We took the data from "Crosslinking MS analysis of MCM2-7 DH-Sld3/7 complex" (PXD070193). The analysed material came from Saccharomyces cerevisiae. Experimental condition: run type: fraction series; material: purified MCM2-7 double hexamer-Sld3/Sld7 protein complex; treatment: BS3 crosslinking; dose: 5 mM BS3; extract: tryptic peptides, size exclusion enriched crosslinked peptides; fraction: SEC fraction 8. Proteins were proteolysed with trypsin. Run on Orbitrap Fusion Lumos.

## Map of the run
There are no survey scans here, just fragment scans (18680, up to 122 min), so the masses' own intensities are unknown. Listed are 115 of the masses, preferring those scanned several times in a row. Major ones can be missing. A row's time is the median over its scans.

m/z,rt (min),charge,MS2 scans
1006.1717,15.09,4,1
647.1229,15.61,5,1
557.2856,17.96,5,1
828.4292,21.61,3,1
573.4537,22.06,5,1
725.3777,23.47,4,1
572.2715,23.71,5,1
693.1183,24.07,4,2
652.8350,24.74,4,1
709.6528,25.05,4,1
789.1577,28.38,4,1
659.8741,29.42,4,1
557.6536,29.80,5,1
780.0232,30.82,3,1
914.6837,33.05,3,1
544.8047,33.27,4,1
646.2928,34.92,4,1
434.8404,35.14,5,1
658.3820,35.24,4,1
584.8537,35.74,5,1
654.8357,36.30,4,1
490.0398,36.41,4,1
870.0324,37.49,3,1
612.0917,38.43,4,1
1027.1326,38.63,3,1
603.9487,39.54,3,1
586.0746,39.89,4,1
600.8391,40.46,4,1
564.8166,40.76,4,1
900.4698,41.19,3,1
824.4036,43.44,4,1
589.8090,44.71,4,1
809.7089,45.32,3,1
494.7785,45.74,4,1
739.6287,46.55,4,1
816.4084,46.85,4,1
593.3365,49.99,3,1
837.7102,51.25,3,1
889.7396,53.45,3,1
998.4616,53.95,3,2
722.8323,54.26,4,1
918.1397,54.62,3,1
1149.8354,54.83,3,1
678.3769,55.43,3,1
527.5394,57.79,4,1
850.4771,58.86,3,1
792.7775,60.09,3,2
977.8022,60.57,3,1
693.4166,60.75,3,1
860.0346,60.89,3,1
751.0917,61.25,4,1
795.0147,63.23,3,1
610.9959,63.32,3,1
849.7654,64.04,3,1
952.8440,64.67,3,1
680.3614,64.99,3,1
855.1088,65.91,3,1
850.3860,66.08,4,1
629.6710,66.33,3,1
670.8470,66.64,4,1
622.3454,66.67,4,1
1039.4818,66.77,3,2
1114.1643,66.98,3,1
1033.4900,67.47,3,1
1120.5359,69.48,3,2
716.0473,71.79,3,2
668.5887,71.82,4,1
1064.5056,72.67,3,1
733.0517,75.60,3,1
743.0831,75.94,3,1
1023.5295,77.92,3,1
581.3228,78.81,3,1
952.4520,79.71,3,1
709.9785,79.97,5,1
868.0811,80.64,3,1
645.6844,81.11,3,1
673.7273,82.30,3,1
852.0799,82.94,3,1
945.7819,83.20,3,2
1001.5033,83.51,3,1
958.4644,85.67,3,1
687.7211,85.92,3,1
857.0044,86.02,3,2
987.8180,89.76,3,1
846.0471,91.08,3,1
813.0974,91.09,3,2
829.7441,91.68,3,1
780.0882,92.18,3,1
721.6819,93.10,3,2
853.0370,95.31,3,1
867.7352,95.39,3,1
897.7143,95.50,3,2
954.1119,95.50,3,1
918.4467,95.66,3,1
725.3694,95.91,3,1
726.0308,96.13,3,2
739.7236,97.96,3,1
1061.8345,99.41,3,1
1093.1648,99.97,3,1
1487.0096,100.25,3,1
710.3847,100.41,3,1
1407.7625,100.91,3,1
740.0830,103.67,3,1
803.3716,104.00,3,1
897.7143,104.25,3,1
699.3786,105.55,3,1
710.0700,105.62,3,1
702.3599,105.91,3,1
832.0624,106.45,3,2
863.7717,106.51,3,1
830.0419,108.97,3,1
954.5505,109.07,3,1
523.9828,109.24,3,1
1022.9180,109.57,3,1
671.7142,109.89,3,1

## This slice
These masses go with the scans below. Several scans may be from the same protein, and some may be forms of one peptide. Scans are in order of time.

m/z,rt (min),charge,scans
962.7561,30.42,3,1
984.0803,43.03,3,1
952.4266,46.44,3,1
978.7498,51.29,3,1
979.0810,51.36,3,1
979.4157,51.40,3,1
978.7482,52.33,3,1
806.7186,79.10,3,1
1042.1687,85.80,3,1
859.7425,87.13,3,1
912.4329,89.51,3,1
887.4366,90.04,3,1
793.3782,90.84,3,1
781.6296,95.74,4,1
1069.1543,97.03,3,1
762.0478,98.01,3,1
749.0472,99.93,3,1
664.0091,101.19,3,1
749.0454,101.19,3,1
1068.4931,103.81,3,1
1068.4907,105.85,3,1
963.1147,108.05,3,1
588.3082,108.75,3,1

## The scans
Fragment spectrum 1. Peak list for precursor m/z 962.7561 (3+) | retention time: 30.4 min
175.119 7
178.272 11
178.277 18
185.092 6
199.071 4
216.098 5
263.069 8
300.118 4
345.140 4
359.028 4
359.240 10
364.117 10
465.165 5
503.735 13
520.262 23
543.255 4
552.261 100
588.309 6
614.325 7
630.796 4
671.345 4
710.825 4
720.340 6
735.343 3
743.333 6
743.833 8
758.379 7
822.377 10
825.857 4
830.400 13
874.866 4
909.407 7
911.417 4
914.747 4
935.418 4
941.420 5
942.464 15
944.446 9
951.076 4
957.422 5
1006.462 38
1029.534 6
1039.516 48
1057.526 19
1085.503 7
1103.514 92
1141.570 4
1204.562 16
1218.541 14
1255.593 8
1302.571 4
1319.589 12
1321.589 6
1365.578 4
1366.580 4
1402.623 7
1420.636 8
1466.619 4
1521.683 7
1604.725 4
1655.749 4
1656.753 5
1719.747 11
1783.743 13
Identified fragments: y1 175.119 | y3 359.240 | y5 588.309 | y6 735.343 | y7 822.377 | y8 909.407 | y9 1006.462 | y9^2 503.735 | y10 1103.514 | y10^2 552.261 | y11 1218.541 | b2 216.098 | b3 345.140 | b5 614.325 | b7 830.400 | b8 944.446 | b9 1057.526 | b15 1783.743 | y6-CH4SO 671.345 | y7-CH4SO 758.379 | y9-CH4SO 942.464 | y10-H2O 1085.503 | y10-H2O^2 543.255 | b2-NH3 199.071 | b9-H2O 1039.516 | b9-H2O^2 520.262 | b14-H2O^2 825.857 | a9 1029.534 | precursor-CH4SO^3 941.420 | internal PS 185.092
Proposed peptide: TNEIRSENLM[Dioxidation]DTTMDPPSSM[Oxidation]NDALR
Assignment confidence: 55%
Also possible: TNEIRSENLMDTTM[Dioxidation]DPPSSM[Oxidation]NDALR, 35%
The fragments leave the site open.
From: DNA replication licensing factor MCM7 (MCM7, P38132)

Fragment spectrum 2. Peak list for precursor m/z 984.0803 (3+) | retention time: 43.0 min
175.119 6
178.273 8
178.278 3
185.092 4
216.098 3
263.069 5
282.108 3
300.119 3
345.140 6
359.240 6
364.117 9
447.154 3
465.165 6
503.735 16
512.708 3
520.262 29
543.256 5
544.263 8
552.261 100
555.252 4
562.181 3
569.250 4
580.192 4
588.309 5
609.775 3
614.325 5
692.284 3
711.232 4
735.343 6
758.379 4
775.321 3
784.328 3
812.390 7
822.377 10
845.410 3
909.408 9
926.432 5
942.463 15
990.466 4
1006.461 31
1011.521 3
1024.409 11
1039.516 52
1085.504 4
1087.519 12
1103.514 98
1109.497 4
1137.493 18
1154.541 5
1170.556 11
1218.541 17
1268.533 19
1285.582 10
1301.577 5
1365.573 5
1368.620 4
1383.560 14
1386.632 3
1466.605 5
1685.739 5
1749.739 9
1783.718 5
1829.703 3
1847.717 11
Identified fragments: y1 175.119 | y3 359.240 | y5 588.309 | y6 735.343 | y7 822.377 | y8 909.408 | y9 1006.461 | y9^2 503.735 | y10 1103.514 | y10^2 552.261 | y11 1218.541 | y11^2 609.775 | y12 1365.573 | b2 216.098 | b3 345.140 | b5 614.325 | b8 1024.409 | b8^2 512.708 | b9 1137.493 | b9^2 569.250 | b10 1268.533 | b11 1383.560 | b11^2 692.284 | b15 1847.717 | y7-CH4SO 758.379 | y8-CH4SO 845.410 | y9-CH4SO 942.463 | y10-H2O 1085.504 | y10-H2O^2 543.256 | y11-CH4SO 1154.541 | y12-CH4SO 1301.577 | b7-H3PO4 812.390 | b8-H3PO4 926.432 | b9-H3PO4 1039.516 | b9-H3PO4^2 520.262 | b10-H3PO4 1170.556 | b11-H3PO4 1285.582 | b12-H3PO4 1386.632 | b15-H3PO4 1749.739 | b15-CH4SO 1783.718 | b15-H2O 1829.703 | a9 1109.497 | internal PS 185.092 | internal M[Oxidation]D 263.069 | internal TM[Oxidation]D 364.117 | internal DTTM[Oxidation] 465.165
Proposed peptide: TNEIRS[Phospho]ENLMDTTM[Oxidation]DPPSSM[Oxidation]NDALR
Assignment confidence: 99%
From: DNA replication licensing factor MCM7 (MCM7, P38132)

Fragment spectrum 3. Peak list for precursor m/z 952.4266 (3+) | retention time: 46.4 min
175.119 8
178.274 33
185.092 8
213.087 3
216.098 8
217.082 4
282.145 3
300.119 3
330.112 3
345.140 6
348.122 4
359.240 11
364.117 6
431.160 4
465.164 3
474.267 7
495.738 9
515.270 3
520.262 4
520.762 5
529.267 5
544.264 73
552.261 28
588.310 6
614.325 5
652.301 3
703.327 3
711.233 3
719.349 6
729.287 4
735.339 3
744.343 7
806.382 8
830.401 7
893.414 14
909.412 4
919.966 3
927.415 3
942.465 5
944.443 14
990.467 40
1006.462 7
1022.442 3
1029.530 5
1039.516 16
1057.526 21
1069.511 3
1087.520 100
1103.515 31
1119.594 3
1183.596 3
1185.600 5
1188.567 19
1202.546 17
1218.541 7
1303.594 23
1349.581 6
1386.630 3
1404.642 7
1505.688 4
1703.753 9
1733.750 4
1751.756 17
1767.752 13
Identified fragments: y1 175.119 | y3 359.240 | y4 474.267 | y5 588.310 | y6 719.349 | y7 806.382 | y8 893.414 | y9 990.467 | y9^2 495.738 | y10 1087.520 | y10^2 544.264 | y11 1202.546 | y12 1349.581 | b2 216.098 | b3 345.140 | b5 614.325 | b7 830.401 | b8 944.443 | b9 1057.526 | b9^2 529.267 | b10 1188.567 | b11 1303.594 | b11^2 652.301 | b12 1404.642 | b13 1505.688 | b15 1767.752 | y10-H2O 1069.511 | y16-CH4SO 1733.750 | b8-NH3 927.415 | b9-H2O 1039.516 | b9-H2O^2 520.262 | b12-H2O 1386.630 | b13-H2O^2 744.343 | b15-CH4SO 1703.753 | a9 1029.530 | internal PS 185.092 | internal DP 213.087 | internal SE 217.082 | internal PPS 282.145 | internal MDT-H2O 330.112 | internal MDT 348.122 | internal TM[Oxidation]D 364.117 | internal DTTM[Oxidation] 465.164 | b9-H2O^2 iso1 520.762
Proposed peptide: TNEIRSENLMDTTM[Oxidation]DPPSSMNDALR at M+1
Assignment confidence: 99%
From: DNA replication licensing factor MCM7 (MCM7, P38132)

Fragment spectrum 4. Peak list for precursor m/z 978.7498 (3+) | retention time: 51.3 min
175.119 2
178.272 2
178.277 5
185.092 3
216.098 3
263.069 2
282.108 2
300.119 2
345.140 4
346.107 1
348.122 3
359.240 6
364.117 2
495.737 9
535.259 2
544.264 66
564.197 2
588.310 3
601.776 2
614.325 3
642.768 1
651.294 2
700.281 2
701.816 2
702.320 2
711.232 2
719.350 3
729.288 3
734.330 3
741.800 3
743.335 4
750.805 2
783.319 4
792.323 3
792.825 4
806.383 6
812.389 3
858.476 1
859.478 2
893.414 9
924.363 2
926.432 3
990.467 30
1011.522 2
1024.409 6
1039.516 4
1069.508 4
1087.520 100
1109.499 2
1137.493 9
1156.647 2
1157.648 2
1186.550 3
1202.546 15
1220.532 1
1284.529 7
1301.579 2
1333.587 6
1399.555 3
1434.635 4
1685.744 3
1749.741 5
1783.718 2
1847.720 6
Against scan 2, this peptide measures about 15.99 Da lighter. The peaks in common include scan 2's b3, b5, b8, b9, b15, y1, y3 and y5. Moved by the same mass, divided by the ion's charge: scan 2's y6 to 719.350, y7 to 806.383, y8 to 893.414, y9 to 990.467, y9^2 to 495.737.
Identified fragments: y1 175.119 | y3 359.240 | y5 588.310 | y6 719.350 | y7 806.383 | y8 893.414 | y9 990.467 | y9^2 495.737 | y10 1087.520 | y10^2 544.264 | y11 1202.546 | y11^2 601.776 | y12 1333.587 | y13 1434.635 | b2 216.098 | b3 345.140 | b5 614.325 | b8 1024.409 | b9 1137.493 | b10 1284.529 | b10^2 642.768 | b11 1399.555 | b11^2 700.281 | b12^2 750.805 | b15 1847.720 | b15^2 924.363 | y6-NH3 702.320 | y10-H2O 1069.508 | y10-H2O^2 535.259 | b7-H3PO4 812.389 | b8-H3PO4 926.432 | b9-H3PO4 1039.516 | b10-H3PO4 1186.550 | b10-CH4SO 1220.532 | b11-H3PO4 1301.579 | b11-H3PO4^2 651.294 | b12-H3PO4^2 701.816 | b12-H2O^2 741.800 | b13-H2O^2 792.323 | b15-H3PO4 1749.741 | b15-CH4SO 1783.718 | a9 1109.499 | internal PS 185.092 | internal M[Oxidation]D 263.069 | internal M[Oxidation]DT-H2O 346.107 | internal TMD 348.122 | internal M[Oxidation]DT 364.117 | b13-H2O^2 iso1 792.825
Proposed peptide: TNEIRS[Phospho]ENLM[Oxidation]DTTMDPPSSMNDALR
Assignment confidence: 99%
From: DNA replication licensing factor MCM7 (MCM7, P38132)

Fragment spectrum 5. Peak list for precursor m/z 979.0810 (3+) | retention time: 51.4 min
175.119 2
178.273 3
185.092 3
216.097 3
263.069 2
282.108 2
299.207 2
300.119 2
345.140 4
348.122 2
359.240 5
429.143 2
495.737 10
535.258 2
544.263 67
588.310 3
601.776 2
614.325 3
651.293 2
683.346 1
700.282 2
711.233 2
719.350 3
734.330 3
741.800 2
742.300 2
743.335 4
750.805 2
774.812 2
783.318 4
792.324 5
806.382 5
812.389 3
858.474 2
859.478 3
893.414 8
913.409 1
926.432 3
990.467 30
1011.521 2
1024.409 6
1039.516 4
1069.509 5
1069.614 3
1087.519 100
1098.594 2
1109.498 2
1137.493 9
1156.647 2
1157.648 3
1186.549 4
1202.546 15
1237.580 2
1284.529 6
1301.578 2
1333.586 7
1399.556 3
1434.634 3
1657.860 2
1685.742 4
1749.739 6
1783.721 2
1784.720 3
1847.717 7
Identified fragments: y1 175.119 | y3 359.240 | y5 588.310 | y6 719.350 | y7 806.382 | y8 893.414 | y9 990.467 | y9^2 495.737 | y10 1087.519 | y10^2 544.263 | y11 1202.546 | y11^2 601.776 | y12 1333.586 | y13 1434.634 | b2 216.097 | b3 345.140 | b5 614.325 | b8 1024.409 | b9 1137.493 | b10 1284.529 | b11 1399.556 | b11^2 700.282 | b12^2 750.805 | b15 1847.717 | y10-H2O 1069.509 | y10-H2O^2 535.258 | b6-H3PO4 683.346 | b7-H3PO4 812.389 | b8-H3PO4 926.432 | b9-H3PO4 1039.516 | b10-H3PO4 1186.549 | b11-H3PO4 1301.578 | b11-H3PO4^2 651.293 | b12-H2O^2 741.800 | b13-H2O^2 792.324 | b15-H3PO4 1749.739 | b15-CH4SO 1783.721 | a9 1109.498 | internal PS 185.092 | internal M[Oxidation]D 263.069 | internal TMD 348.122 | b12-H2O^2 iso1 742.300 | b15-CH4SO iso1 1784.720
Proposed peptide: TNEIRS[Phospho]ENLM[Oxidation]DTTMDPPSSMNDALR at M+1
Assignment confidence: 99%
From: DNA replication licensing factor MCM7 (MCM7, P38132)

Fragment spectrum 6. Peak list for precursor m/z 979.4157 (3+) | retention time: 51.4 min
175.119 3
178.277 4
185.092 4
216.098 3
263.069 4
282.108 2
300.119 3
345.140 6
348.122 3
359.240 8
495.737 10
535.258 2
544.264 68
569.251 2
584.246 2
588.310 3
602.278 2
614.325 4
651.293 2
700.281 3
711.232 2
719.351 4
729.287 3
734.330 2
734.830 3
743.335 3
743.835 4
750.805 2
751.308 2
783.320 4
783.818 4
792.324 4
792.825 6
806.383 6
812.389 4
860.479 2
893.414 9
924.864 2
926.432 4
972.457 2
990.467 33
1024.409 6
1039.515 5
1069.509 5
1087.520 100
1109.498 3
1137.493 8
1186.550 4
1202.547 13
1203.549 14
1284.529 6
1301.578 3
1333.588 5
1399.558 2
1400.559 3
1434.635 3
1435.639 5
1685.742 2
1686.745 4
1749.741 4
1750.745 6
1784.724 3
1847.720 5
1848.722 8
Identified fragments: y1 175.119 | y3 359.240 | y5 588.310 | y6 719.351 | y7 806.383 | y8 893.414 | y9 990.467 | y9^2 495.737 | y10 1087.520 | y10^2 544.264 | y11 1202.547 | y12 1333.588 | y13 1434.635 | b2 216.098 | b3 345.140 | b5 614.325 | b8 1024.409 | b9 1137.493 | b9^2 569.251 | b10 1284.529 | b11 1399.558 | b11^2 700.281 | b12^2 750.805 | b15 1847.720 | y9-H2O 972.457 | y10-H2O 1069.509 | y10-H2O^2 535.258 | b7-H3PO4 812.389 | b8-H3PO4 926.432 | b9-H3PO4 1039.515 | b10-H3PO4 1186.550 | b11-H3PO4 1301.578 | b11-H3PO4^2 651.293 | b13-H2O^2 792.324 | b15-H3PO4 1749.741 | a9 1109.498 | internal PS 185.092 | internal M[Oxidation]D 263.069 | internal TMD 348.122 | b12^2 iso1 751.308 | b13-H2O^2 iso1 792.825 | y11 iso1 1203.549 | b11 iso1 1400.559 | y13 iso1 1435.639 | b15-H3PO4 iso1 1750.745 | b15 iso1 1848.722
Proposed peptide: TNEIRS[Phospho]ENLM[Oxidation]DTTMDPPSSMNDALR at M+2
Assignment confidence: 99%
From: DNA replication licensing factor MCM7 (MCM7, P38132)

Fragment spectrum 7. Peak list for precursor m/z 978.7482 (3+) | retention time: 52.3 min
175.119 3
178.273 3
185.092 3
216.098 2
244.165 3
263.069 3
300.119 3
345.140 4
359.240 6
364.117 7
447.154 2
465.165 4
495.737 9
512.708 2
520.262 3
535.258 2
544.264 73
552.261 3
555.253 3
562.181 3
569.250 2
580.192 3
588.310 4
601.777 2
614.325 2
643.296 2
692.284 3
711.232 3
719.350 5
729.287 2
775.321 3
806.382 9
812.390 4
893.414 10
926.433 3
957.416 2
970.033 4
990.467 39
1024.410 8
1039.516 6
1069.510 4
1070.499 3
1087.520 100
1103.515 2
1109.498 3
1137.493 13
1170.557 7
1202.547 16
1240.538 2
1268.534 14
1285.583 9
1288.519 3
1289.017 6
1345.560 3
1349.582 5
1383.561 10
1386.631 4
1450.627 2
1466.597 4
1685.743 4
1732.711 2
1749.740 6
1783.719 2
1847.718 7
The same precursor as scan 4. A modification may sit on another residue here, which would move the fragments between the two sites. Recurring here: that scan's y7, y8, y9, y9^2, y10, y10^2, y11 and y11^2.
Identified fragments: y1 175.119 | y3 359.240 | y5 588.310 | y6 719.350 | y7 806.382 | y8 893.414 | y9 990.467 | y9^2 495.737 | y10 1087.520 | y10^2 544.264 | y11 1202.547 | y11^2 601.777 | y12 1349.582 | y13 1450.627 | b2 216.098 | b3 345.140 | b5 614.325 | b8 1024.410 | b8^2 512.708 | b9 1137.493 | b9^2 569.250 | b10 1268.534 | b11 1383.561 | b11^2 692.284 | b15 1847.718 | y10-H2O 1069.510 | y10-NH3 1070.499 | y10-H2O^2 535.258 | b7-H3PO4 812.390 | b8-H3PO4 926.433 | b9-H3PO4 1039.516 | b9-H3PO4^2 520.262 | b10-H3PO4 1170.557 | b11-H3PO4 1285.583 | b11-H3PO4^2 643.296 | b12-H3PO4 1386.631 | b12-H2O 1466.597 | b15-H3PO4 1749.740 | b15-CH4SO 1783.719 | a9 1109.498 | a10 1240.538 | precursor-CH4SO^3 957.416 | internal PS 185.092 | internal M[Oxidation]D 263.069 | internal TM[Oxidation]D 364.117 | internal DTTM[Oxidation] 465.165
Proposed peptide: TNEIRS[Phospho]ENLMDTTM[Oxidation]DPPSSMNDALR
Assignment confidence: 99%
From: DNA replication licensing factor MCM7 (MCM7, P38132)

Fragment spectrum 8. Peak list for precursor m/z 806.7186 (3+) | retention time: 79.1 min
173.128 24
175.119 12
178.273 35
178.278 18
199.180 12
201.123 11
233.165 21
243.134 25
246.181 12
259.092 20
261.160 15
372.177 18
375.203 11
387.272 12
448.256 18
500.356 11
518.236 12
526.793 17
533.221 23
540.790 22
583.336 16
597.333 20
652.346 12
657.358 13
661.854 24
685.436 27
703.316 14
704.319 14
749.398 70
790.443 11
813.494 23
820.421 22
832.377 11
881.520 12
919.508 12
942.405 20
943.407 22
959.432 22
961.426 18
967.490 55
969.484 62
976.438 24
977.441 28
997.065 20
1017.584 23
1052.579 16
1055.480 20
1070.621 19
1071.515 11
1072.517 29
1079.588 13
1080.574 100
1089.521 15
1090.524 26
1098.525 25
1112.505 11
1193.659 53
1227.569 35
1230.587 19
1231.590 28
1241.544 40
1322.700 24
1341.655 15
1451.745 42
Identified fragments: y4 518.236 | y6 703.316 | y8 959.432 | y9 1072.517 | y11 1230.587 | b2 261.160 | b9 976.438 | b10 1089.521 | y8-NH3 942.405 | b10-H2O 1071.515 | a2 233.165 | y8-NH3 iso1 943.407 | b9 iso1 977.441 | y11 iso1 1231.590
Proposed peptide: FLQGTQADDLVSAIQQNANHFT
Assignment confidence: 90%
From: DNA replication licensing factor MCM7 (MCM7, P38132)

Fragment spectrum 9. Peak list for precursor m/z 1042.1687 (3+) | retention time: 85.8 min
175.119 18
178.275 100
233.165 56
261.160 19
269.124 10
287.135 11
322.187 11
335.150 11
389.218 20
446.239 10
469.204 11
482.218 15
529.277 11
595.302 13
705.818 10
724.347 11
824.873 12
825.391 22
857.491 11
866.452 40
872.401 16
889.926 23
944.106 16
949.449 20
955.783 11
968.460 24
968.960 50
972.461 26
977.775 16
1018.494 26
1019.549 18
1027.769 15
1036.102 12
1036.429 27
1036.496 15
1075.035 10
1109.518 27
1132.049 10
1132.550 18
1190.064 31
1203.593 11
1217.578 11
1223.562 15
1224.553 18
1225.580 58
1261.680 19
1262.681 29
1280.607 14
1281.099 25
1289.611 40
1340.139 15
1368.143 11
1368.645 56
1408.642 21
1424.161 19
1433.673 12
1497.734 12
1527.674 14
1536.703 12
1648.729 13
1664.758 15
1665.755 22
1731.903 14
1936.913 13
Compared with scan 8, this peptide measures about 706.35 Da heavier. The peaks in common include that scan's b2. Shifted by that mass: that scan's y8 to 1665.755 (y13 here), y11 to 1936.913 (y16 here).
Identified fragments: y1 175.119 | y2 335.150 | y3 482.218 | y4 595.302 | y5 724.347 | y6 825.391 | y7 972.461 | y8 1109.518 | y9 1223.562 | y11 1408.642 | y12 1536.703 | y13 1665.755 | y14^2 889.926 | y16 1936.913 | y16^2 968.960 | y17^2 1018.494 | y18^2 1075.035 | y19^2 1132.550 | y20^2 1190.064 | y21^2 1225.580 | y22^2 1289.611 | y23^2 1340.139 | y24^2 1368.645 | b2 261.160 | b3 389.218 | b4 446.239 | y13-NH3 1648.729 | y13-NH3^2 824.873 | y22-H2O^2 1280.607 | y22-NH3^2 1281.099 | y25-NH3^2 1424.161 | b5-H2O 529.277 | a2 233.165 | precursor-NH3^3 1036.496 | internal QGT-H2O 269.124 | internal QGT 287.135
Proposed peptide: FLQGTQADDLVSAIQ[Deamidated]QNANHFTELFC[Carbamidomethyl]R
Assignment confidence: 85%
Also possible: FLQGTQADDLVSAIQQ[Deamidated]NANHFTELFC[Carbamidomethyl]R, 10%
The fragments leave the site open.
From: DNA replication licensing factor MCM7 (MCM7, P38132)

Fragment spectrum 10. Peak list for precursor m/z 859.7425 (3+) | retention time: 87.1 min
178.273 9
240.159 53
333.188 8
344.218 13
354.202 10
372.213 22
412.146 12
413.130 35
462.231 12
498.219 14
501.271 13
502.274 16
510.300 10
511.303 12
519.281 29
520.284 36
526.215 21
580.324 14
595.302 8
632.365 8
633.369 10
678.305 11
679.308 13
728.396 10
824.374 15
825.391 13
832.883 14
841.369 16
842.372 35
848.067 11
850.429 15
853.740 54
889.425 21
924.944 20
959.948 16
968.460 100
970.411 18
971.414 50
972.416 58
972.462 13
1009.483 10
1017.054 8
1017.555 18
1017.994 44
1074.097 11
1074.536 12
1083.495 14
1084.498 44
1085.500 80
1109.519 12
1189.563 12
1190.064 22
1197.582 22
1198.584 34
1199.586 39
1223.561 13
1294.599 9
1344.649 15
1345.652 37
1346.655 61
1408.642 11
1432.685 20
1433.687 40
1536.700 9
Relative to scan 9, this peptide measures about 547.28 Da lighter. The peaks in common include that scan's y4, y6, y7, y8, y9, y11 and y12.
Identified fragments: y4 595.302 | y6 825.391 | y7 972.462 | y8 1109.519 | y9 1223.561 | y10 1294.599 | y11 1408.642 | y12 1536.700 | y13^2 832.883 | y14^2 889.425 | y15^2 924.944 | y16^2 968.460 | y17^2 1017.994 | y18^2 1074.536 | y20^2 1189.563 | y13-NH3^2 824.374 | y16-NH3^2 959.948 | y17-NH3^2 1009.483 | b4-H2O 412.146 | b4-NH3 413.130 | b5-NH3 526.215 | precursor-H2O^3 853.740 | y20^2 iso1 1190.064
Proposed peptide: QADDLVSAIQQNANHFTELFC[Carbamidomethyl]R
Assignment confidence: 99%
From: DNA replication licensing factor MCM7 (MCM7, P38132)

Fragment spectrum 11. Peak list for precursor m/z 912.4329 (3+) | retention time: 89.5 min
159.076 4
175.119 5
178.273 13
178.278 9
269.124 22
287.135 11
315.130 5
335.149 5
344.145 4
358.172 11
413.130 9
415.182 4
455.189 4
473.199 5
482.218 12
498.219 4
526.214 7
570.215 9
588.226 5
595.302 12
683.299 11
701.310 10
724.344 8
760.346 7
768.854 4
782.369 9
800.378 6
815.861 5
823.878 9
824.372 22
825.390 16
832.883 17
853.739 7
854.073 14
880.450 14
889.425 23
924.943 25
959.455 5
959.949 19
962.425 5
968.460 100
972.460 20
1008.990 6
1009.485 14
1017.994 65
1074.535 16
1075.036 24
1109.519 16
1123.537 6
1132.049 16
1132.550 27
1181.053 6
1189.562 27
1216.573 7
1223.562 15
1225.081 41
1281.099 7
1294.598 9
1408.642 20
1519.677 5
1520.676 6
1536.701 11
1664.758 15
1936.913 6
Compared with scan 10, this peptide measures about 158.07 Da heavier. Shared peaks include scan 10's y12, y13^2, y14^2, y15^2, y16^2, y17^2, y18^2 and y20^2.
Identified fragments: y1 175.119 | y2 335.149 | y3 482.218 | y4 595.302 | y5 724.344 | y6 825.390 | y7 972.460 | y8 1109.519 | y9 1223.562 | y10 1294.598 | y11 1408.642 | y12 1536.701 | y12^2 768.854 | y13 1664.758 | y13^2 832.883 | y14^2 889.425 | y15^2 924.943 | y16^2 968.460 | y17^2 1017.994 | y18^2 1074.535 | y19^2 1132.049 | y20^2 1189.562 | y21^2 1225.081 | b2 159.076 | b3 287.135 | b4 358.172 | b5 473.199 | b6 588.226 | b7 701.310 | b8 800.378 | b23^2 1281.099 | y12-NH3 1519.677 | y12-NH3^2 760.346 | y13-H2O^2 823.878 | y13-NH3^2 824.372 | y16-H2O^2 959.455 | y16-NH3^2 959.949 | y17-H2O^2 1008.990 | y17-NH3^2 1009.485 | y19-NH3^2 1123.537 | y20-NH3^2 1181.053 | y21-NH3^2 1216.573 | b3-H2O 269.124 | b5-H2O 455.189 | b6-H2O 570.215 | b7-H2O 683.299 | b8-H2O 782.369 | internal QAD 315.130 | internal DDL 344.145 | internal ADDL 415.182 | y18^2 iso1 1075.036 | y19^2 iso1 1132.550 | y12-NH3 iso1 1520.676
Proposed peptide: GTQADDLVSAIQQNANHFTELFC[Carbamidomethyl]R
Assignment confidence: 99%
From: DNA replication licensing factor MCM7 (MCM7, P38132)

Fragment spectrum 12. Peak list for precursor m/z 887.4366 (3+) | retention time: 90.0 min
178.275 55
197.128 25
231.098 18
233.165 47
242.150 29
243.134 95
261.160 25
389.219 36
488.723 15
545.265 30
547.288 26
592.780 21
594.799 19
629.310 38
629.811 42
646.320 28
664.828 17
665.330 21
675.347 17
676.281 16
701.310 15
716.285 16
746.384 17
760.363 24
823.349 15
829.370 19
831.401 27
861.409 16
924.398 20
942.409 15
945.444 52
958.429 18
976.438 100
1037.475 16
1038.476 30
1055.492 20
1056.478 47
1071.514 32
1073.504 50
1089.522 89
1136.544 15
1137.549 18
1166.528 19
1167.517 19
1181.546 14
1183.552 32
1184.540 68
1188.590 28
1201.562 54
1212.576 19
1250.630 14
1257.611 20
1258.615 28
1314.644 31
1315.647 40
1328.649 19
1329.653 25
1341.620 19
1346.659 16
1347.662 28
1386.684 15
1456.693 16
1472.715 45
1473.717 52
Compared with scan 8, the neutral mass is about 242.15 Da heavier. Recurring here: that scan's b2, b9 and b10. Shifted by that mass: scan 8's y8 to 1201.562 (y10 here), y9 to 1314.644 (y11 here), y11 to 1472.715 (y13 here).
Identified fragments: y5 646.320 | y6 760.363 | y7 831.401 | y8 945.444 | y9 1073.504 | y10 1201.562 | y11 1314.644 | y13 1472.715 | y21^2 1136.544 | b2 261.160 | b3 389.219 | b5 547.288 | b6 675.347 | b7 746.384 | b8 861.409 | b9 976.438 | b10 1089.522 | b11 1188.590 | b13 1346.659 | y2-H2O 243.134 | y9-H2O 1055.492 | y9-NH3 1056.478 | y10-H2O 1183.552 | y10-NH3 1184.540 | b9-H2O 958.429 | b10-H2O 1071.514 | b12-H2O 1257.611 | b13-H2O 1328.649 | a2 233.165 | internal TE 231.098 | internal LQ 242.150 | b12-H2O iso1 1258.615 | y11 iso1 1315.647 | b13-H2O iso1 1329.653 | y13 iso1 1473.717
Proposed peptide: FLQGTQADDLVSAIQQNANHFTEL
Assignment confidence: 99%
From: DNA replication licensing factor MCM7 (MCM7, P38132)

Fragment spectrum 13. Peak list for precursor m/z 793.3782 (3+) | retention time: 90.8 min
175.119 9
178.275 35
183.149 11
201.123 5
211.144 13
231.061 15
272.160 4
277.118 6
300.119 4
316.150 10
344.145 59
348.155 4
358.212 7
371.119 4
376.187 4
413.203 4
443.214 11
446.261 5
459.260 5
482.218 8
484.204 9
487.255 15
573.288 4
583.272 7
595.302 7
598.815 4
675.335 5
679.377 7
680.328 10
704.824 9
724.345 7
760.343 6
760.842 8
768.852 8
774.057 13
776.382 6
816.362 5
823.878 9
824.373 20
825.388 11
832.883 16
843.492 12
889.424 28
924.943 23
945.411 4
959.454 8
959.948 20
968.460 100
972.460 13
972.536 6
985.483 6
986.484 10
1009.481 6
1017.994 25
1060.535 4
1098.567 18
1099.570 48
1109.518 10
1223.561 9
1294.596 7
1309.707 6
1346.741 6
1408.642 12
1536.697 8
Relative to scan 10, this peptide measures about 199.09 Da lighter. The peaks in common include scan 10's y10, y11, y12, y13^2, y14^2, y15^2, y16^2 and y17^2.
Identified fragments: y1 175.119 | y3 482.218 | y4 595.302 | y5 724.345 | y6 825.388 | y6^2 413.203 | y7 972.460 | y8 1109.518 | y9 1223.561 | y10 1294.596 | y11 1408.642 | y11^2 704.824 | y12 1536.697 | y12^2 768.852 | y13^2 832.883 | y14^2 889.424 | y15^2 924.943 | y16^2 968.460 | y17^2 1017.994 | b2 231.061 | b3 344.145 | b4 443.214 | y12-NH3^2 760.343 | y13-H2O^2 823.878 | y13-NH3^2 824.373 | y16-H2O^2 959.454 | y16-NH3^2 959.948 | y17-NH3^2 1009.481 | b6-H2O 583.272 | a3 316.150 | internal SAI 272.160 | y12-NH3^2 iso1 760.842
Proposed peptide: DDLVSAIQQNANHFTELFC[Carbamidomethyl]R
Assignment confidence: 99%
From: DNA replication licensing factor MCM7 (MCM7, P38132)

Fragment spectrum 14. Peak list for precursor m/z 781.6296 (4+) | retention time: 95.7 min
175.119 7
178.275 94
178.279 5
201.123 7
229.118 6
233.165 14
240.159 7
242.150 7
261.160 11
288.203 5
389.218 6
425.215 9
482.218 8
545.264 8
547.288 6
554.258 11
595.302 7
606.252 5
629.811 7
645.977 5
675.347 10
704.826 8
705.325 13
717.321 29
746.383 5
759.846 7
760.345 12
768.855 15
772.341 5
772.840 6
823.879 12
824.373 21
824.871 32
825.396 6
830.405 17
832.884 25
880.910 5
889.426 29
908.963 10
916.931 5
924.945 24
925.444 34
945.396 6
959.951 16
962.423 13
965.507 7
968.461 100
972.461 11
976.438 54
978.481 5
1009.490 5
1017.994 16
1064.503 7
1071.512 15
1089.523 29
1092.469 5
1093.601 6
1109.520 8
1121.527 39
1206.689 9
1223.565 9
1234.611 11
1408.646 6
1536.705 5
Compared with scan 9, this peptide measures about 0.99 Da lighter. The peaks in common include that scan's y3, y4, y6, y7, y8, y9, y11 and y12. Moved by the same mass, divided by the ion's charge: that scan's y14^2 to 889.426, y16^2 to 968.461, y17^2 to 1017.994.
Identified fragments: y1 175.119 | y3 482.218 | y4 595.302 | y6 825.396 | y7 972.461 | y8 1109.520 | y9 1223.565 | y11 1408.646 | y11^2 704.826 | y12 1536.705 | y12^2 768.855 | y13^2 832.884 | y14^2 889.426 | y15^2 924.945 | y16^2 968.461 | y16^3 645.977 | y17^2 1017.994 | b2 261.160 | b3 389.218 | b5 547.288 | b6 675.347 | b7 746.383 | b9 976.438 | b10 1089.523 | y12-H2O^2 759.846 | y12-NH3^2 760.345 | y13-H2O^2 823.879 | y13-NH3^2 824.373 | y14-NH3^2 880.910 | y16-NH3^2 959.951 | y17-NH3^2 1009.490 | b10-H2O 1071.512 | a2 233.165 | internal DL-CO 201.123 | internal DL 229.118 | internal LQ 242.150 | y11^2 iso1 705.325 | y13-NH3^2 iso1 824.871 | y15^2 iso1 925.444
Proposed peptide: FLQGTQADDLVSAIQQNANHFTELFC[Carbamidomethyl]R
Assignment confidence: 99%
From: DNA replication licensing factor MCM7 (MCM7, P38132)

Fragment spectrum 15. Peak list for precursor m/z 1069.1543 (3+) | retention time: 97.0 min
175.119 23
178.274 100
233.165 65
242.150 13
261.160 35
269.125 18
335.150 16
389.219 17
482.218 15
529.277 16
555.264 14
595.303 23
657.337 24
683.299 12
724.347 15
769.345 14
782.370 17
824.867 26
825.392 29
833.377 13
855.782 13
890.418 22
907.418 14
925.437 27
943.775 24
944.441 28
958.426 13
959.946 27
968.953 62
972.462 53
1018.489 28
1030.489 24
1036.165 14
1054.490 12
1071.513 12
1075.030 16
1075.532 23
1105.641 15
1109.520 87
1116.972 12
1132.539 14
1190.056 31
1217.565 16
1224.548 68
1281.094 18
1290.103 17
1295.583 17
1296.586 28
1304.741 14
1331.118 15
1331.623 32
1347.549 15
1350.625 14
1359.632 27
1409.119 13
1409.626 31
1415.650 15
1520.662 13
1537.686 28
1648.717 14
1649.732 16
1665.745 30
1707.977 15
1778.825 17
Identified fragments: y1 175.119 | y2 335.150 | y3 482.218 | y4 595.303 | y5 724.347 | y6 825.392 | y7 972.462 | y8 1109.520 | y8^2 555.264 | y9 1224.548 | y10 1295.583 | y11 1409.626 | y12 1537.686 | y12^2 769.345 | y13 1665.745 | y13^2 833.377 | y14 1778.825 | y15^2 925.437 | y16^2 968.953 | y17^2 1018.489 | y18^2 1075.030 | y19^2 1132.539 | y20^2 1190.056 | b2 261.160 | b3 389.219 | y12-NH3 1520.662 | y13-NH3 1648.717 | y13-NH3^2 824.867 | y16-H2O^2 959.946 | y22-NH3^2 1281.094 | y23-H3PO4^2 1331.118 | y24-H3PO4^2 1359.632 | b5-H3PO4 529.277 | b6-H3PO4 657.337 | b9-H3PO4 958.426 | b10-H3PO4 1071.513 | b23-H2O^2 1296.586 | a2 233.165 | precursor-H3PO4^3 1036.165 | internal LQ 242.150 | y18^2 iso1 1075.532 | y23-H3PO4^2 iso1 1331.623 | y13-NH3 iso1 1649.732
Proposed peptide: FLQGT[Phospho]QADDLVSAIQQNAN[Deamidated]HFTELFC[Carbamidomethyl]R at M+1
Assignment confidence: 90%
From: DNA replication licensing factor MCM7 (MCM7, P38132)

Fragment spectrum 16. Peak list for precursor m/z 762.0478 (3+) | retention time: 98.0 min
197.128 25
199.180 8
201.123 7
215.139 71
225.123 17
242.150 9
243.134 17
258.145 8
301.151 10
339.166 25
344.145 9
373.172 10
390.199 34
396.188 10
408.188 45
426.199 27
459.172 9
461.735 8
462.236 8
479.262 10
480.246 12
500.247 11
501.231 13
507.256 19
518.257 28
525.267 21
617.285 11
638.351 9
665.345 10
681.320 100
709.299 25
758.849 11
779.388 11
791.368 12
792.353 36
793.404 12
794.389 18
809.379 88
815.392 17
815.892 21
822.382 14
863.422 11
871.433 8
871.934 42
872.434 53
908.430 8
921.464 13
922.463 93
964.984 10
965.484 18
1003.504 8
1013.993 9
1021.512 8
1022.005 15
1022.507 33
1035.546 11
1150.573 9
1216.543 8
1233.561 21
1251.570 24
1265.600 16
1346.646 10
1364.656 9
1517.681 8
Identified fragments: y3 390.199 | y4 518.257 | y5 681.320 | y6 809.379 | y7 922.463 | y7^2 461.735 | y8 1035.546 | y9 1150.573 | y10 1265.600 | y14^2 871.433 | y17^2 1021.512 | b2 243.134 | y2-H2O 258.145 | y3-NH3 373.172 | y4-H2O 500.247 | y4-NH3 501.231 | y6-H2O 791.368 | y6-NH3 792.353 | y6-H2O^2 396.188 | b2-H2O 225.123 | b3-H2O 339.166 | b4-H2O 426.199 | b5-H2O 525.267 | b6-H2O 638.351 | a2 215.139 | internal LQ 242.150 | internal NSV 301.151 | internal LDD 344.145 | y7^2 iso1 462.236 | y17^2 iso1 1022.005 | y17^2 iso2 1022.507
Proposed peptide: ELNSVIIDLDDILQYQNEK + a sodium ion in place of a proton (+21.982 Da) (site open)
Assignment confidence: 90%
From: DNA replication licensing factor MCM7 (MCM7, P38132)

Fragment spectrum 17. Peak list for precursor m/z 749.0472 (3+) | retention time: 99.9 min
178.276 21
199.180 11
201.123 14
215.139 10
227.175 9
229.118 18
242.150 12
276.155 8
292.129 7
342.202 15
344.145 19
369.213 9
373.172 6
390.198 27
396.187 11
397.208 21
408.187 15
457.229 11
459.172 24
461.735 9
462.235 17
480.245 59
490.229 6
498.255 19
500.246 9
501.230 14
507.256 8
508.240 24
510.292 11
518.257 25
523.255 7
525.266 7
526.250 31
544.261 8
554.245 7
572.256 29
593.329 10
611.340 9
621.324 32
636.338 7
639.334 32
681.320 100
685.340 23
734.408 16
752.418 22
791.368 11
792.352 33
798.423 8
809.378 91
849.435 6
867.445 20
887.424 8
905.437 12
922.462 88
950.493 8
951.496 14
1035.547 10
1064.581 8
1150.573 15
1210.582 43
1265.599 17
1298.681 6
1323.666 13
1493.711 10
Relative to scan 16, the neutral mass is about 39.00 Da lighter. Shared peaks include that scan's y4, y5, y6, y7, y7^2, y8, y9 and y10.
Identified fragments: y2 276.155 | y3 390.198 | y4 518.257 | y5 681.320 | y6 809.378 | y7 922.462 | y7^2 461.735 | y8 1035.547 | y9 1150.573 | y10 1265.599 | y12 1493.711 | b5 526.250 | b6 639.334 | b7 752.418 | b8 867.445 | b11 1210.582 | b12 1323.666 | y3-NH3 373.172 | y4-H2O 500.246 | y4-NH3 501.230 | y6-H2O 791.368 | y6-NH3 792.352 | y6-H2O^2 396.187 | y7-NH3 905.437 | b5-H2O 508.240 | b6-H2O 621.324 | b7-H2O 734.408 | b8-H2O 849.435 | a2 215.139 | a5 498.255 | a6 611.340 | internal II-CO 199.180 | internal ID-CO 201.123 | internal II 227.175 | internal ID 229.118 | internal LQ 242.150 | internal QY 292.129 | internal IID 342.202 | internal DLD 344.145 | internal LN[Ammonia-loss]SV 397.208 | internal IDLD 457.229 | internal DLDD 459.172
Proposed peptide: ELN[Ammonia-loss]SVIIDLDDILQYQNEK
Assignment confidence: 70%
From: DNA replication licensing factor MCM7 (MCM7, P38132), if the peptide is right

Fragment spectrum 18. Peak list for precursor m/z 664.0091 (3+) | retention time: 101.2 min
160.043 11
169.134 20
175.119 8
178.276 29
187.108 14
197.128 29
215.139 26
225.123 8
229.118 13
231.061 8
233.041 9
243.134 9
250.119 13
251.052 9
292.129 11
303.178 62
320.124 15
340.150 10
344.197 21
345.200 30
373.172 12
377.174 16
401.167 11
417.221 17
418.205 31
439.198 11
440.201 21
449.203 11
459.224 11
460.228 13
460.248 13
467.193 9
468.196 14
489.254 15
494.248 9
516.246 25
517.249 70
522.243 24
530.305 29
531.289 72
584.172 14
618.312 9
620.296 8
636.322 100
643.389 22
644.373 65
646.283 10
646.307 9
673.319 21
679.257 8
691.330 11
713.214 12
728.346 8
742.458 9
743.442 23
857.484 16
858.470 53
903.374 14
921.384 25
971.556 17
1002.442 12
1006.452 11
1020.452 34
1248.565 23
Identified fragments: y1 175.119 | y2 303.178 | y3 417.221 | y4 530.305 | y5 643.389 | y6 742.458 | y7 857.484 | b2 243.134 | b5 691.330 | b7 921.384 | b8 1020.452 | b10 1248.565 | b2-H2O 225.123 | b3-H2O 340.150 | b5-H2O 673.319 | b7-H2O 903.374 | b8-H2O 1002.442 | a2 215.139 | internal K[Acetyl]DD 401.167 | internal DYK[Acetyl] 449.203
Proposed peptide: EIDYK[Acetyl]DDVLDVILNQR
Assignment confidence: 85%
From: DNA replication licensing factor MCM7 (MCM7, P38132)

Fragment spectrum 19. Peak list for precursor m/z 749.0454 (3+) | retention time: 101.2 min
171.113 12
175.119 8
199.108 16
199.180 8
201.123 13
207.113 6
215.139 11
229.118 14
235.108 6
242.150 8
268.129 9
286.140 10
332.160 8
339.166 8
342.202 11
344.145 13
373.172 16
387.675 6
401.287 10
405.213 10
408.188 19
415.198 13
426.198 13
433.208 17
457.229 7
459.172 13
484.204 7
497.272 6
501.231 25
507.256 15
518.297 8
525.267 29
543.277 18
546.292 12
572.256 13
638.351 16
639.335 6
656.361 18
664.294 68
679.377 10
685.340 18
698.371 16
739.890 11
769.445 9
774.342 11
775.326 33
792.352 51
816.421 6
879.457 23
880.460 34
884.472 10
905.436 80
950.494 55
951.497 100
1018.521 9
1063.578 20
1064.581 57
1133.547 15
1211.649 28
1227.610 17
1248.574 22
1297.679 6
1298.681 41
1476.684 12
Identified fragments: y3 373.172 | y4 501.231 | y5 664.294 | y6 792.352 | y7 905.436 | y8 1018.521 | y9 1133.547 | y10 1248.574 | y12 1476.684 | b5 543.277 | b6 656.361 | b7 769.445 | b8 884.472 | b11 1227.610 | y4-NH3 484.204 | y6-H2O 774.342 | y6-NH3 775.326 | y6-H2O^2 387.675 | b3-H2O 339.166 | b4-H2O 426.198 | b5-H2O 525.267 | b6-H2O 638.351 | b6-NH3 639.335 | a2 215.139 | internal ID-CO 201.123 | internal ID 229.118 | internal LQ 242.150 | internal IID 342.202 | internal DLD 344.145 | internal LQY 405.213 | internal IDLD 457.229 | internal DLDD 459.172 | internal ILQY 518.297
Proposed peptide: ELNSVIIDLDDILQYQN[Ammonia-loss]EK
Assignment confidence: 70%
From: DNA replication licensing factor MCM7 (MCM7, P38132), if the peptide is right

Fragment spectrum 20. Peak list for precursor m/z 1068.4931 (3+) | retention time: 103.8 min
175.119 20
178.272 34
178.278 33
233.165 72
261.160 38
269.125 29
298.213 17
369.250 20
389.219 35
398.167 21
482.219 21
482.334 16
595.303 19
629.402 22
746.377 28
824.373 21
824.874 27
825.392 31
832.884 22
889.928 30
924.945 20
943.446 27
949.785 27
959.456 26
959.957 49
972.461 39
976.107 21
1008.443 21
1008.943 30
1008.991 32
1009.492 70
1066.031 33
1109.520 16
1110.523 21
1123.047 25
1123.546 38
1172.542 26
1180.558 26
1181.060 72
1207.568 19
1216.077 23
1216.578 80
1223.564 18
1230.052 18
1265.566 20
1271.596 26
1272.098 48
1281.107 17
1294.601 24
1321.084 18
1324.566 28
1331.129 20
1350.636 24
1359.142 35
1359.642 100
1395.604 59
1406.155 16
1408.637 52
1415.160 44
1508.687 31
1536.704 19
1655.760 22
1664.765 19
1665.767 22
Against scan 14, this peptide measures about 79.97 Da heavier. Shared peaks include that scan's y6, y7, y8, y9, y11, y12, y13^2 and y15^2. Moved by the same mass, divided by the ion's charge: that scan's y16^2 to 1008.443.
Identified fragments: y1 175.119 | y3 482.219 | y4 595.303 | y6 825.392 | y7 972.461 | y8 1109.520 | y9 1223.564 | y10 1294.601 | y11 1408.637 | y12 1536.704 | y13 1664.765 | y13^2 832.884 | y15^2 924.945 | y16^2 1008.443 | b2 261.160 | b3 389.219 | b7 746.377 | y13-NH3^2 824.373 | y16-H3PO4^2 959.456 | y17-H3PO4^2 1008.991 | y19-H3PO4^2 1123.047 | y20-H3PO4^2 1180.558 | y21-H3PO4^2 1216.077 | y24-H3PO4^2 1359.142 | a2 233.165 | y13-NH3^2 iso1 824.874 | y16-H3PO4^2 iso1 959.957 | y16^2 iso1 1008.943 | y17-H3PO4^2 iso1 1009.492 | y8 iso1 1110.523 | y19-H3PO4^2 iso1 1123.546 | y20-H3PO4^2 iso1 1181.060 | y24-H3PO4^2 iso1 1359.642 | y13 iso1 1665.767
Proposed peptide: FLQGTQADDLVS[Phospho]AIQQNANHFTELFC[Carbamidomethyl]R
Assignment confidence: 99%
From: DNA replication licensing factor MCM7 (MCM7, P38132)

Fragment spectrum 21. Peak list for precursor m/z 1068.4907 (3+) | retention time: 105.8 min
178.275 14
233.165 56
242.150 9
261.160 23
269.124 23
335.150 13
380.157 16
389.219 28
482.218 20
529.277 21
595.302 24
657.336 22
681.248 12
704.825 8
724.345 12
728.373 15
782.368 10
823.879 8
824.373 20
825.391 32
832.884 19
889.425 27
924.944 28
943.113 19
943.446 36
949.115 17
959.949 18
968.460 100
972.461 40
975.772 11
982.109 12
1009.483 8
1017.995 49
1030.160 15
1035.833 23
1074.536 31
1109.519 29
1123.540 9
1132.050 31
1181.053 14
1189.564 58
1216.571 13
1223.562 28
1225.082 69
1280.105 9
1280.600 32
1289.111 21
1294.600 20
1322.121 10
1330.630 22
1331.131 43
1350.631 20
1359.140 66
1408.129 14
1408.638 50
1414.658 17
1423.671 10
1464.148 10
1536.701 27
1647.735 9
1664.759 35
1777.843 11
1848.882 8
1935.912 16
Same precursor as scan 20, but 2 min later. A modification may sit on another residue here, which would move the fragments between the two sites. The peaks in common include scan 20's y8, y9, y10, y11, y12, y13, y13^2 and y15^2.
Identified fragments: y2 335.150 | y3 482.218 | y4 595.302 | y5 724.345 | y6 825.391 | y7 972.461 | y8 1109.519 | y9 1223.562 | y10 1294.600 | y11 1408.638 | y11^2 704.825 | y12 1536.701 | y13 1664.759 | y13^2 832.884 | y14 1777.843 | y14^2 889.425 | y15 1848.882 | y15^2 924.944 | y16 1935.912 | y16^2 968.460 | y17^2 1017.995 | y18^2 1074.536 | y19^2 1132.050 | y20^2 1189.564 | y21^2 1225.082 | y22^2 1289.111 | y24^2 1408.129 | b2 261.160 | b3 389.219 | y13-NH3 1647.735 | y13-H2O^2 823.879 | y13-NH3^2 824.373 | y16-NH3^2 959.949 | y17-NH3^2 1009.483 | y19-NH3^2 1123.540 | y21-NH3^2 1216.571 | y22-H2O^2 1280.105 | y22-NH3^2 1280.600 | y23-H3PO4^2 1330.630 | y24-H3PO4^2 1359.140 | b5-H3PO4 529.277 | b6-H3PO4 657.336 | b7-H3PO4 728.373 | a2 233.165 | precursor-H3PO4^3 1035.833 | internal LQ 242.150 | y23-H3PO4^2 iso1 1331.131
Proposed peptide: FLQGT[Phospho]QADDLVSAIQQNANHFTELFC[Carbamidomethyl]R
Assignment confidence: 99%
From: DNA replication licensing factor MCM7 (MCM7, P38132)

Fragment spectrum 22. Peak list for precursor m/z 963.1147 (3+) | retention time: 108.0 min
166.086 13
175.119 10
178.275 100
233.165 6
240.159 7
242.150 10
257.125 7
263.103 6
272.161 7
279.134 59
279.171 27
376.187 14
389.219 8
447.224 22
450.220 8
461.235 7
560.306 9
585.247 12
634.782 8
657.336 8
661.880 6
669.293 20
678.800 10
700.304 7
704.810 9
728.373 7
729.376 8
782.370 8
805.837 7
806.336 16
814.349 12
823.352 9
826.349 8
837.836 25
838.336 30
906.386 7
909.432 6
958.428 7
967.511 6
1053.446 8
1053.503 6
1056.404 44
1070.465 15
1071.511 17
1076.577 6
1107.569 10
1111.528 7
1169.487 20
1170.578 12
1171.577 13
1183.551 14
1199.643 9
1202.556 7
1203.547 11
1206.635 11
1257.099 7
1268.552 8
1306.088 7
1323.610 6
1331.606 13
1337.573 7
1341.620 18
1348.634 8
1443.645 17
Relative to scan 21, this peptide measures about 316.13 Da lighter. Shared peaks include that scan's b3. Shifted by that mass: that scan's y3 to 166.086 (y1 here), y4 to 279.171 (y2 here), y13 to 1348.634 (y11 here).
Identified fragments: y1 166.086 | y2 279.171 | y11 1348.634 | b3 389.219 | b7 826.349 | b9 1056.404 | b10 1169.487 | b11 1268.552 | y10-H2O 1202.556 | y10-NH3 1203.547 | y11-NH3 1331.606 | b6-H3PO4 657.336 | b7-H3PO4 728.373 | b9-H3PO4 958.428 | b10-H3PO4 1071.511 | b11-H3PO4 1170.578 | b12-H2O 1337.573 | a2 233.165 | internal SAI 272.161 | b11-H3PO4 iso1 1171.577
Proposed peptide: FLQGT[Phospho]QADDLVSAIQQNANHFTELF
Assignment confidence: 90%
From: DNA replication licensing factor MCM7 (MCM7, P38132)

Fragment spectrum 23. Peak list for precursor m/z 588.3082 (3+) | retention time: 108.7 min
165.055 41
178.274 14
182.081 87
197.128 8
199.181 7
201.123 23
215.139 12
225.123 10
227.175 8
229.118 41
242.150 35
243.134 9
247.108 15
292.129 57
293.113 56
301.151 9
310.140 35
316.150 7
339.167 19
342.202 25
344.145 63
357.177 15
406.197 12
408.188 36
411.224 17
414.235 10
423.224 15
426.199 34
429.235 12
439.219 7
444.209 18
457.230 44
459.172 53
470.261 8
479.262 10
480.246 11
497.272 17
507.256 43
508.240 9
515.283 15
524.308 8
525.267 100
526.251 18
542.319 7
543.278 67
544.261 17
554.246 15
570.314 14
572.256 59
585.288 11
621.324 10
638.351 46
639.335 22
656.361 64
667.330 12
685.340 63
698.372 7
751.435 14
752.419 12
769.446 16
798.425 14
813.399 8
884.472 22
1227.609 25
Identified fragments: y1 182.081 | y2 310.140 | y3 423.224 | b2 243.134 | b3 357.177 | b4 444.209 | b5 543.278 | b6 656.361 | b7 769.446 | b8 884.472 | b11 1227.609 | y2-H2O 292.129 | y2-NH3 293.113 | y3-NH3 406.197 | b2-H2O 225.123 | b3-H2O 339.167 | b4-H2O 426.199 | b5-H2O 525.267 | b5-NH3 526.251 | b6-H2O 638.351 | b6-NH3 639.335 | b7-H2O 751.435 | b7-NH3 752.419 | a2 215.139 | a5 515.283 | internal II-CO 199.181 | internal ID-CO 201.123 | internal II 227.175 | internal ID 229.118 | internal LQ 242.150 | internal NSV 301.151 | internal IID 342.202 | internal DLD 344.145 | internal LNSV 414.235 | internal IDLD 457.230 | internal DLDD 459.172 | internal DILQ 470.261
Proposed peptide: ELNSVIIDLDDILQY
Assignment confidence: 99%
From: DNA replication licensing factor MCM7 (MCM7, P38132)

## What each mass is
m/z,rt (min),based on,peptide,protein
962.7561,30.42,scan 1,TNEIRSENLM[Dioxidation]DTTMDPPSSM[Oxidation]NDALR (site uncertain),MCM7
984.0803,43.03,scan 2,TNEIRS[Phospho]ENLMDTTM[Oxidation]DPPSSM[Oxidation]NDALR,MCM7
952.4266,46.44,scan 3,TNEIRSENLMDTTM[Oxidation]DPPSSMNDALR at M+1,MCM7
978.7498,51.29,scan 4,TNEIRS[Phospho]ENLM[Oxidation]DTTMDPPSSMNDALR,MCM7
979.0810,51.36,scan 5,TNEIRS[Phospho]ENLM[Oxidation]DTTMDPPSSMNDALR at M+1,MCM7
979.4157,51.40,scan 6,TNEIRS[Phospho]ENLM[Oxidation]DTTMDPPSSMNDALR at M+2,MCM7
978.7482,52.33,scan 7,TNEIRS[Phospho]ENLMDTTM[Oxidation]DPPSSMNDALR,MCM7
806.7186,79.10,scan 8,FLQGTQADDLVSAIQQNANHFT,MCM7
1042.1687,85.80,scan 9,FLQGTQADDLVSAIQ[Deamidated]QNANHFTELFC[Carbamidomethyl]R (site uncertain),MCM7
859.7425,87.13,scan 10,QADDLVSAIQQNANHFTELFC[Carbamidomethyl]R,MCM7
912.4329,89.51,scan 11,GTQADDLVSAIQQNANHFTELFC[Carbamidomethyl]R,MCM7
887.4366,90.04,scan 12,FLQGTQADDLVSAIQQNANHFTEL,MCM7
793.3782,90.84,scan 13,DDLVSAIQQNANHFTELFC[Carbamidomethyl]R,MCM7
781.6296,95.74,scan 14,FLQGTQADDLVSAIQQNANHFTELFC[Carbamidomethyl]R,MCM7
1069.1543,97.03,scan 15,FLQGT[Phospho]QADDLVSAIQQNAN[Deamidated]HFTELFC[Carbamidomethyl]R at M+1,MCM7
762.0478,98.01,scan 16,"ELNSVIIDLDDILQYQNEK plus a sodium ion in place of a proton (+21.982 Da), site not determined",MCM7
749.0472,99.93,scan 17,ELN[Ammonia-loss]SVIIDLDDILQYQNEK (uncertain),"MCM7, if the peptide is right"
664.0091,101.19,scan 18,EIDYK[Acetyl]DDVLDVILNQR,MCM7
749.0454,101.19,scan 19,ELNSVIIDLDDILQYQN[Ammonia-loss]EK (uncertain),"MCM7, if the peptide is right"
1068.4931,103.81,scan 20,FLQGTQADDLVS[Phospho]AIQQNANHFTELFC[Carbamidomethyl]R,MCM7
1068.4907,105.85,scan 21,FLQGT[Phospho]QADDLVSAIQQNANHFTELFC[Carbamidomethyl]R,MCM7
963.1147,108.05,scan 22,FLQGT[Phospho]QADDLVSAIQQNANHFTELF,MCM7
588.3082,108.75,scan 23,ELNSVIIDLDDILQY,MCM7

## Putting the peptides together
- Scans 1, 2, 3, 4, 5, 6, 7, 8, 9, 10, 11, 12, 13, 14, 15, 16, 18, 20, 21, 22 and 23: 11 peptides of DNA replication licensing factor MCM7 (MCM7, P38132). These scans cover residues 74-119, 131-146 and 158-182 of its 845 residues. Scans 17 and 19 may belong here too.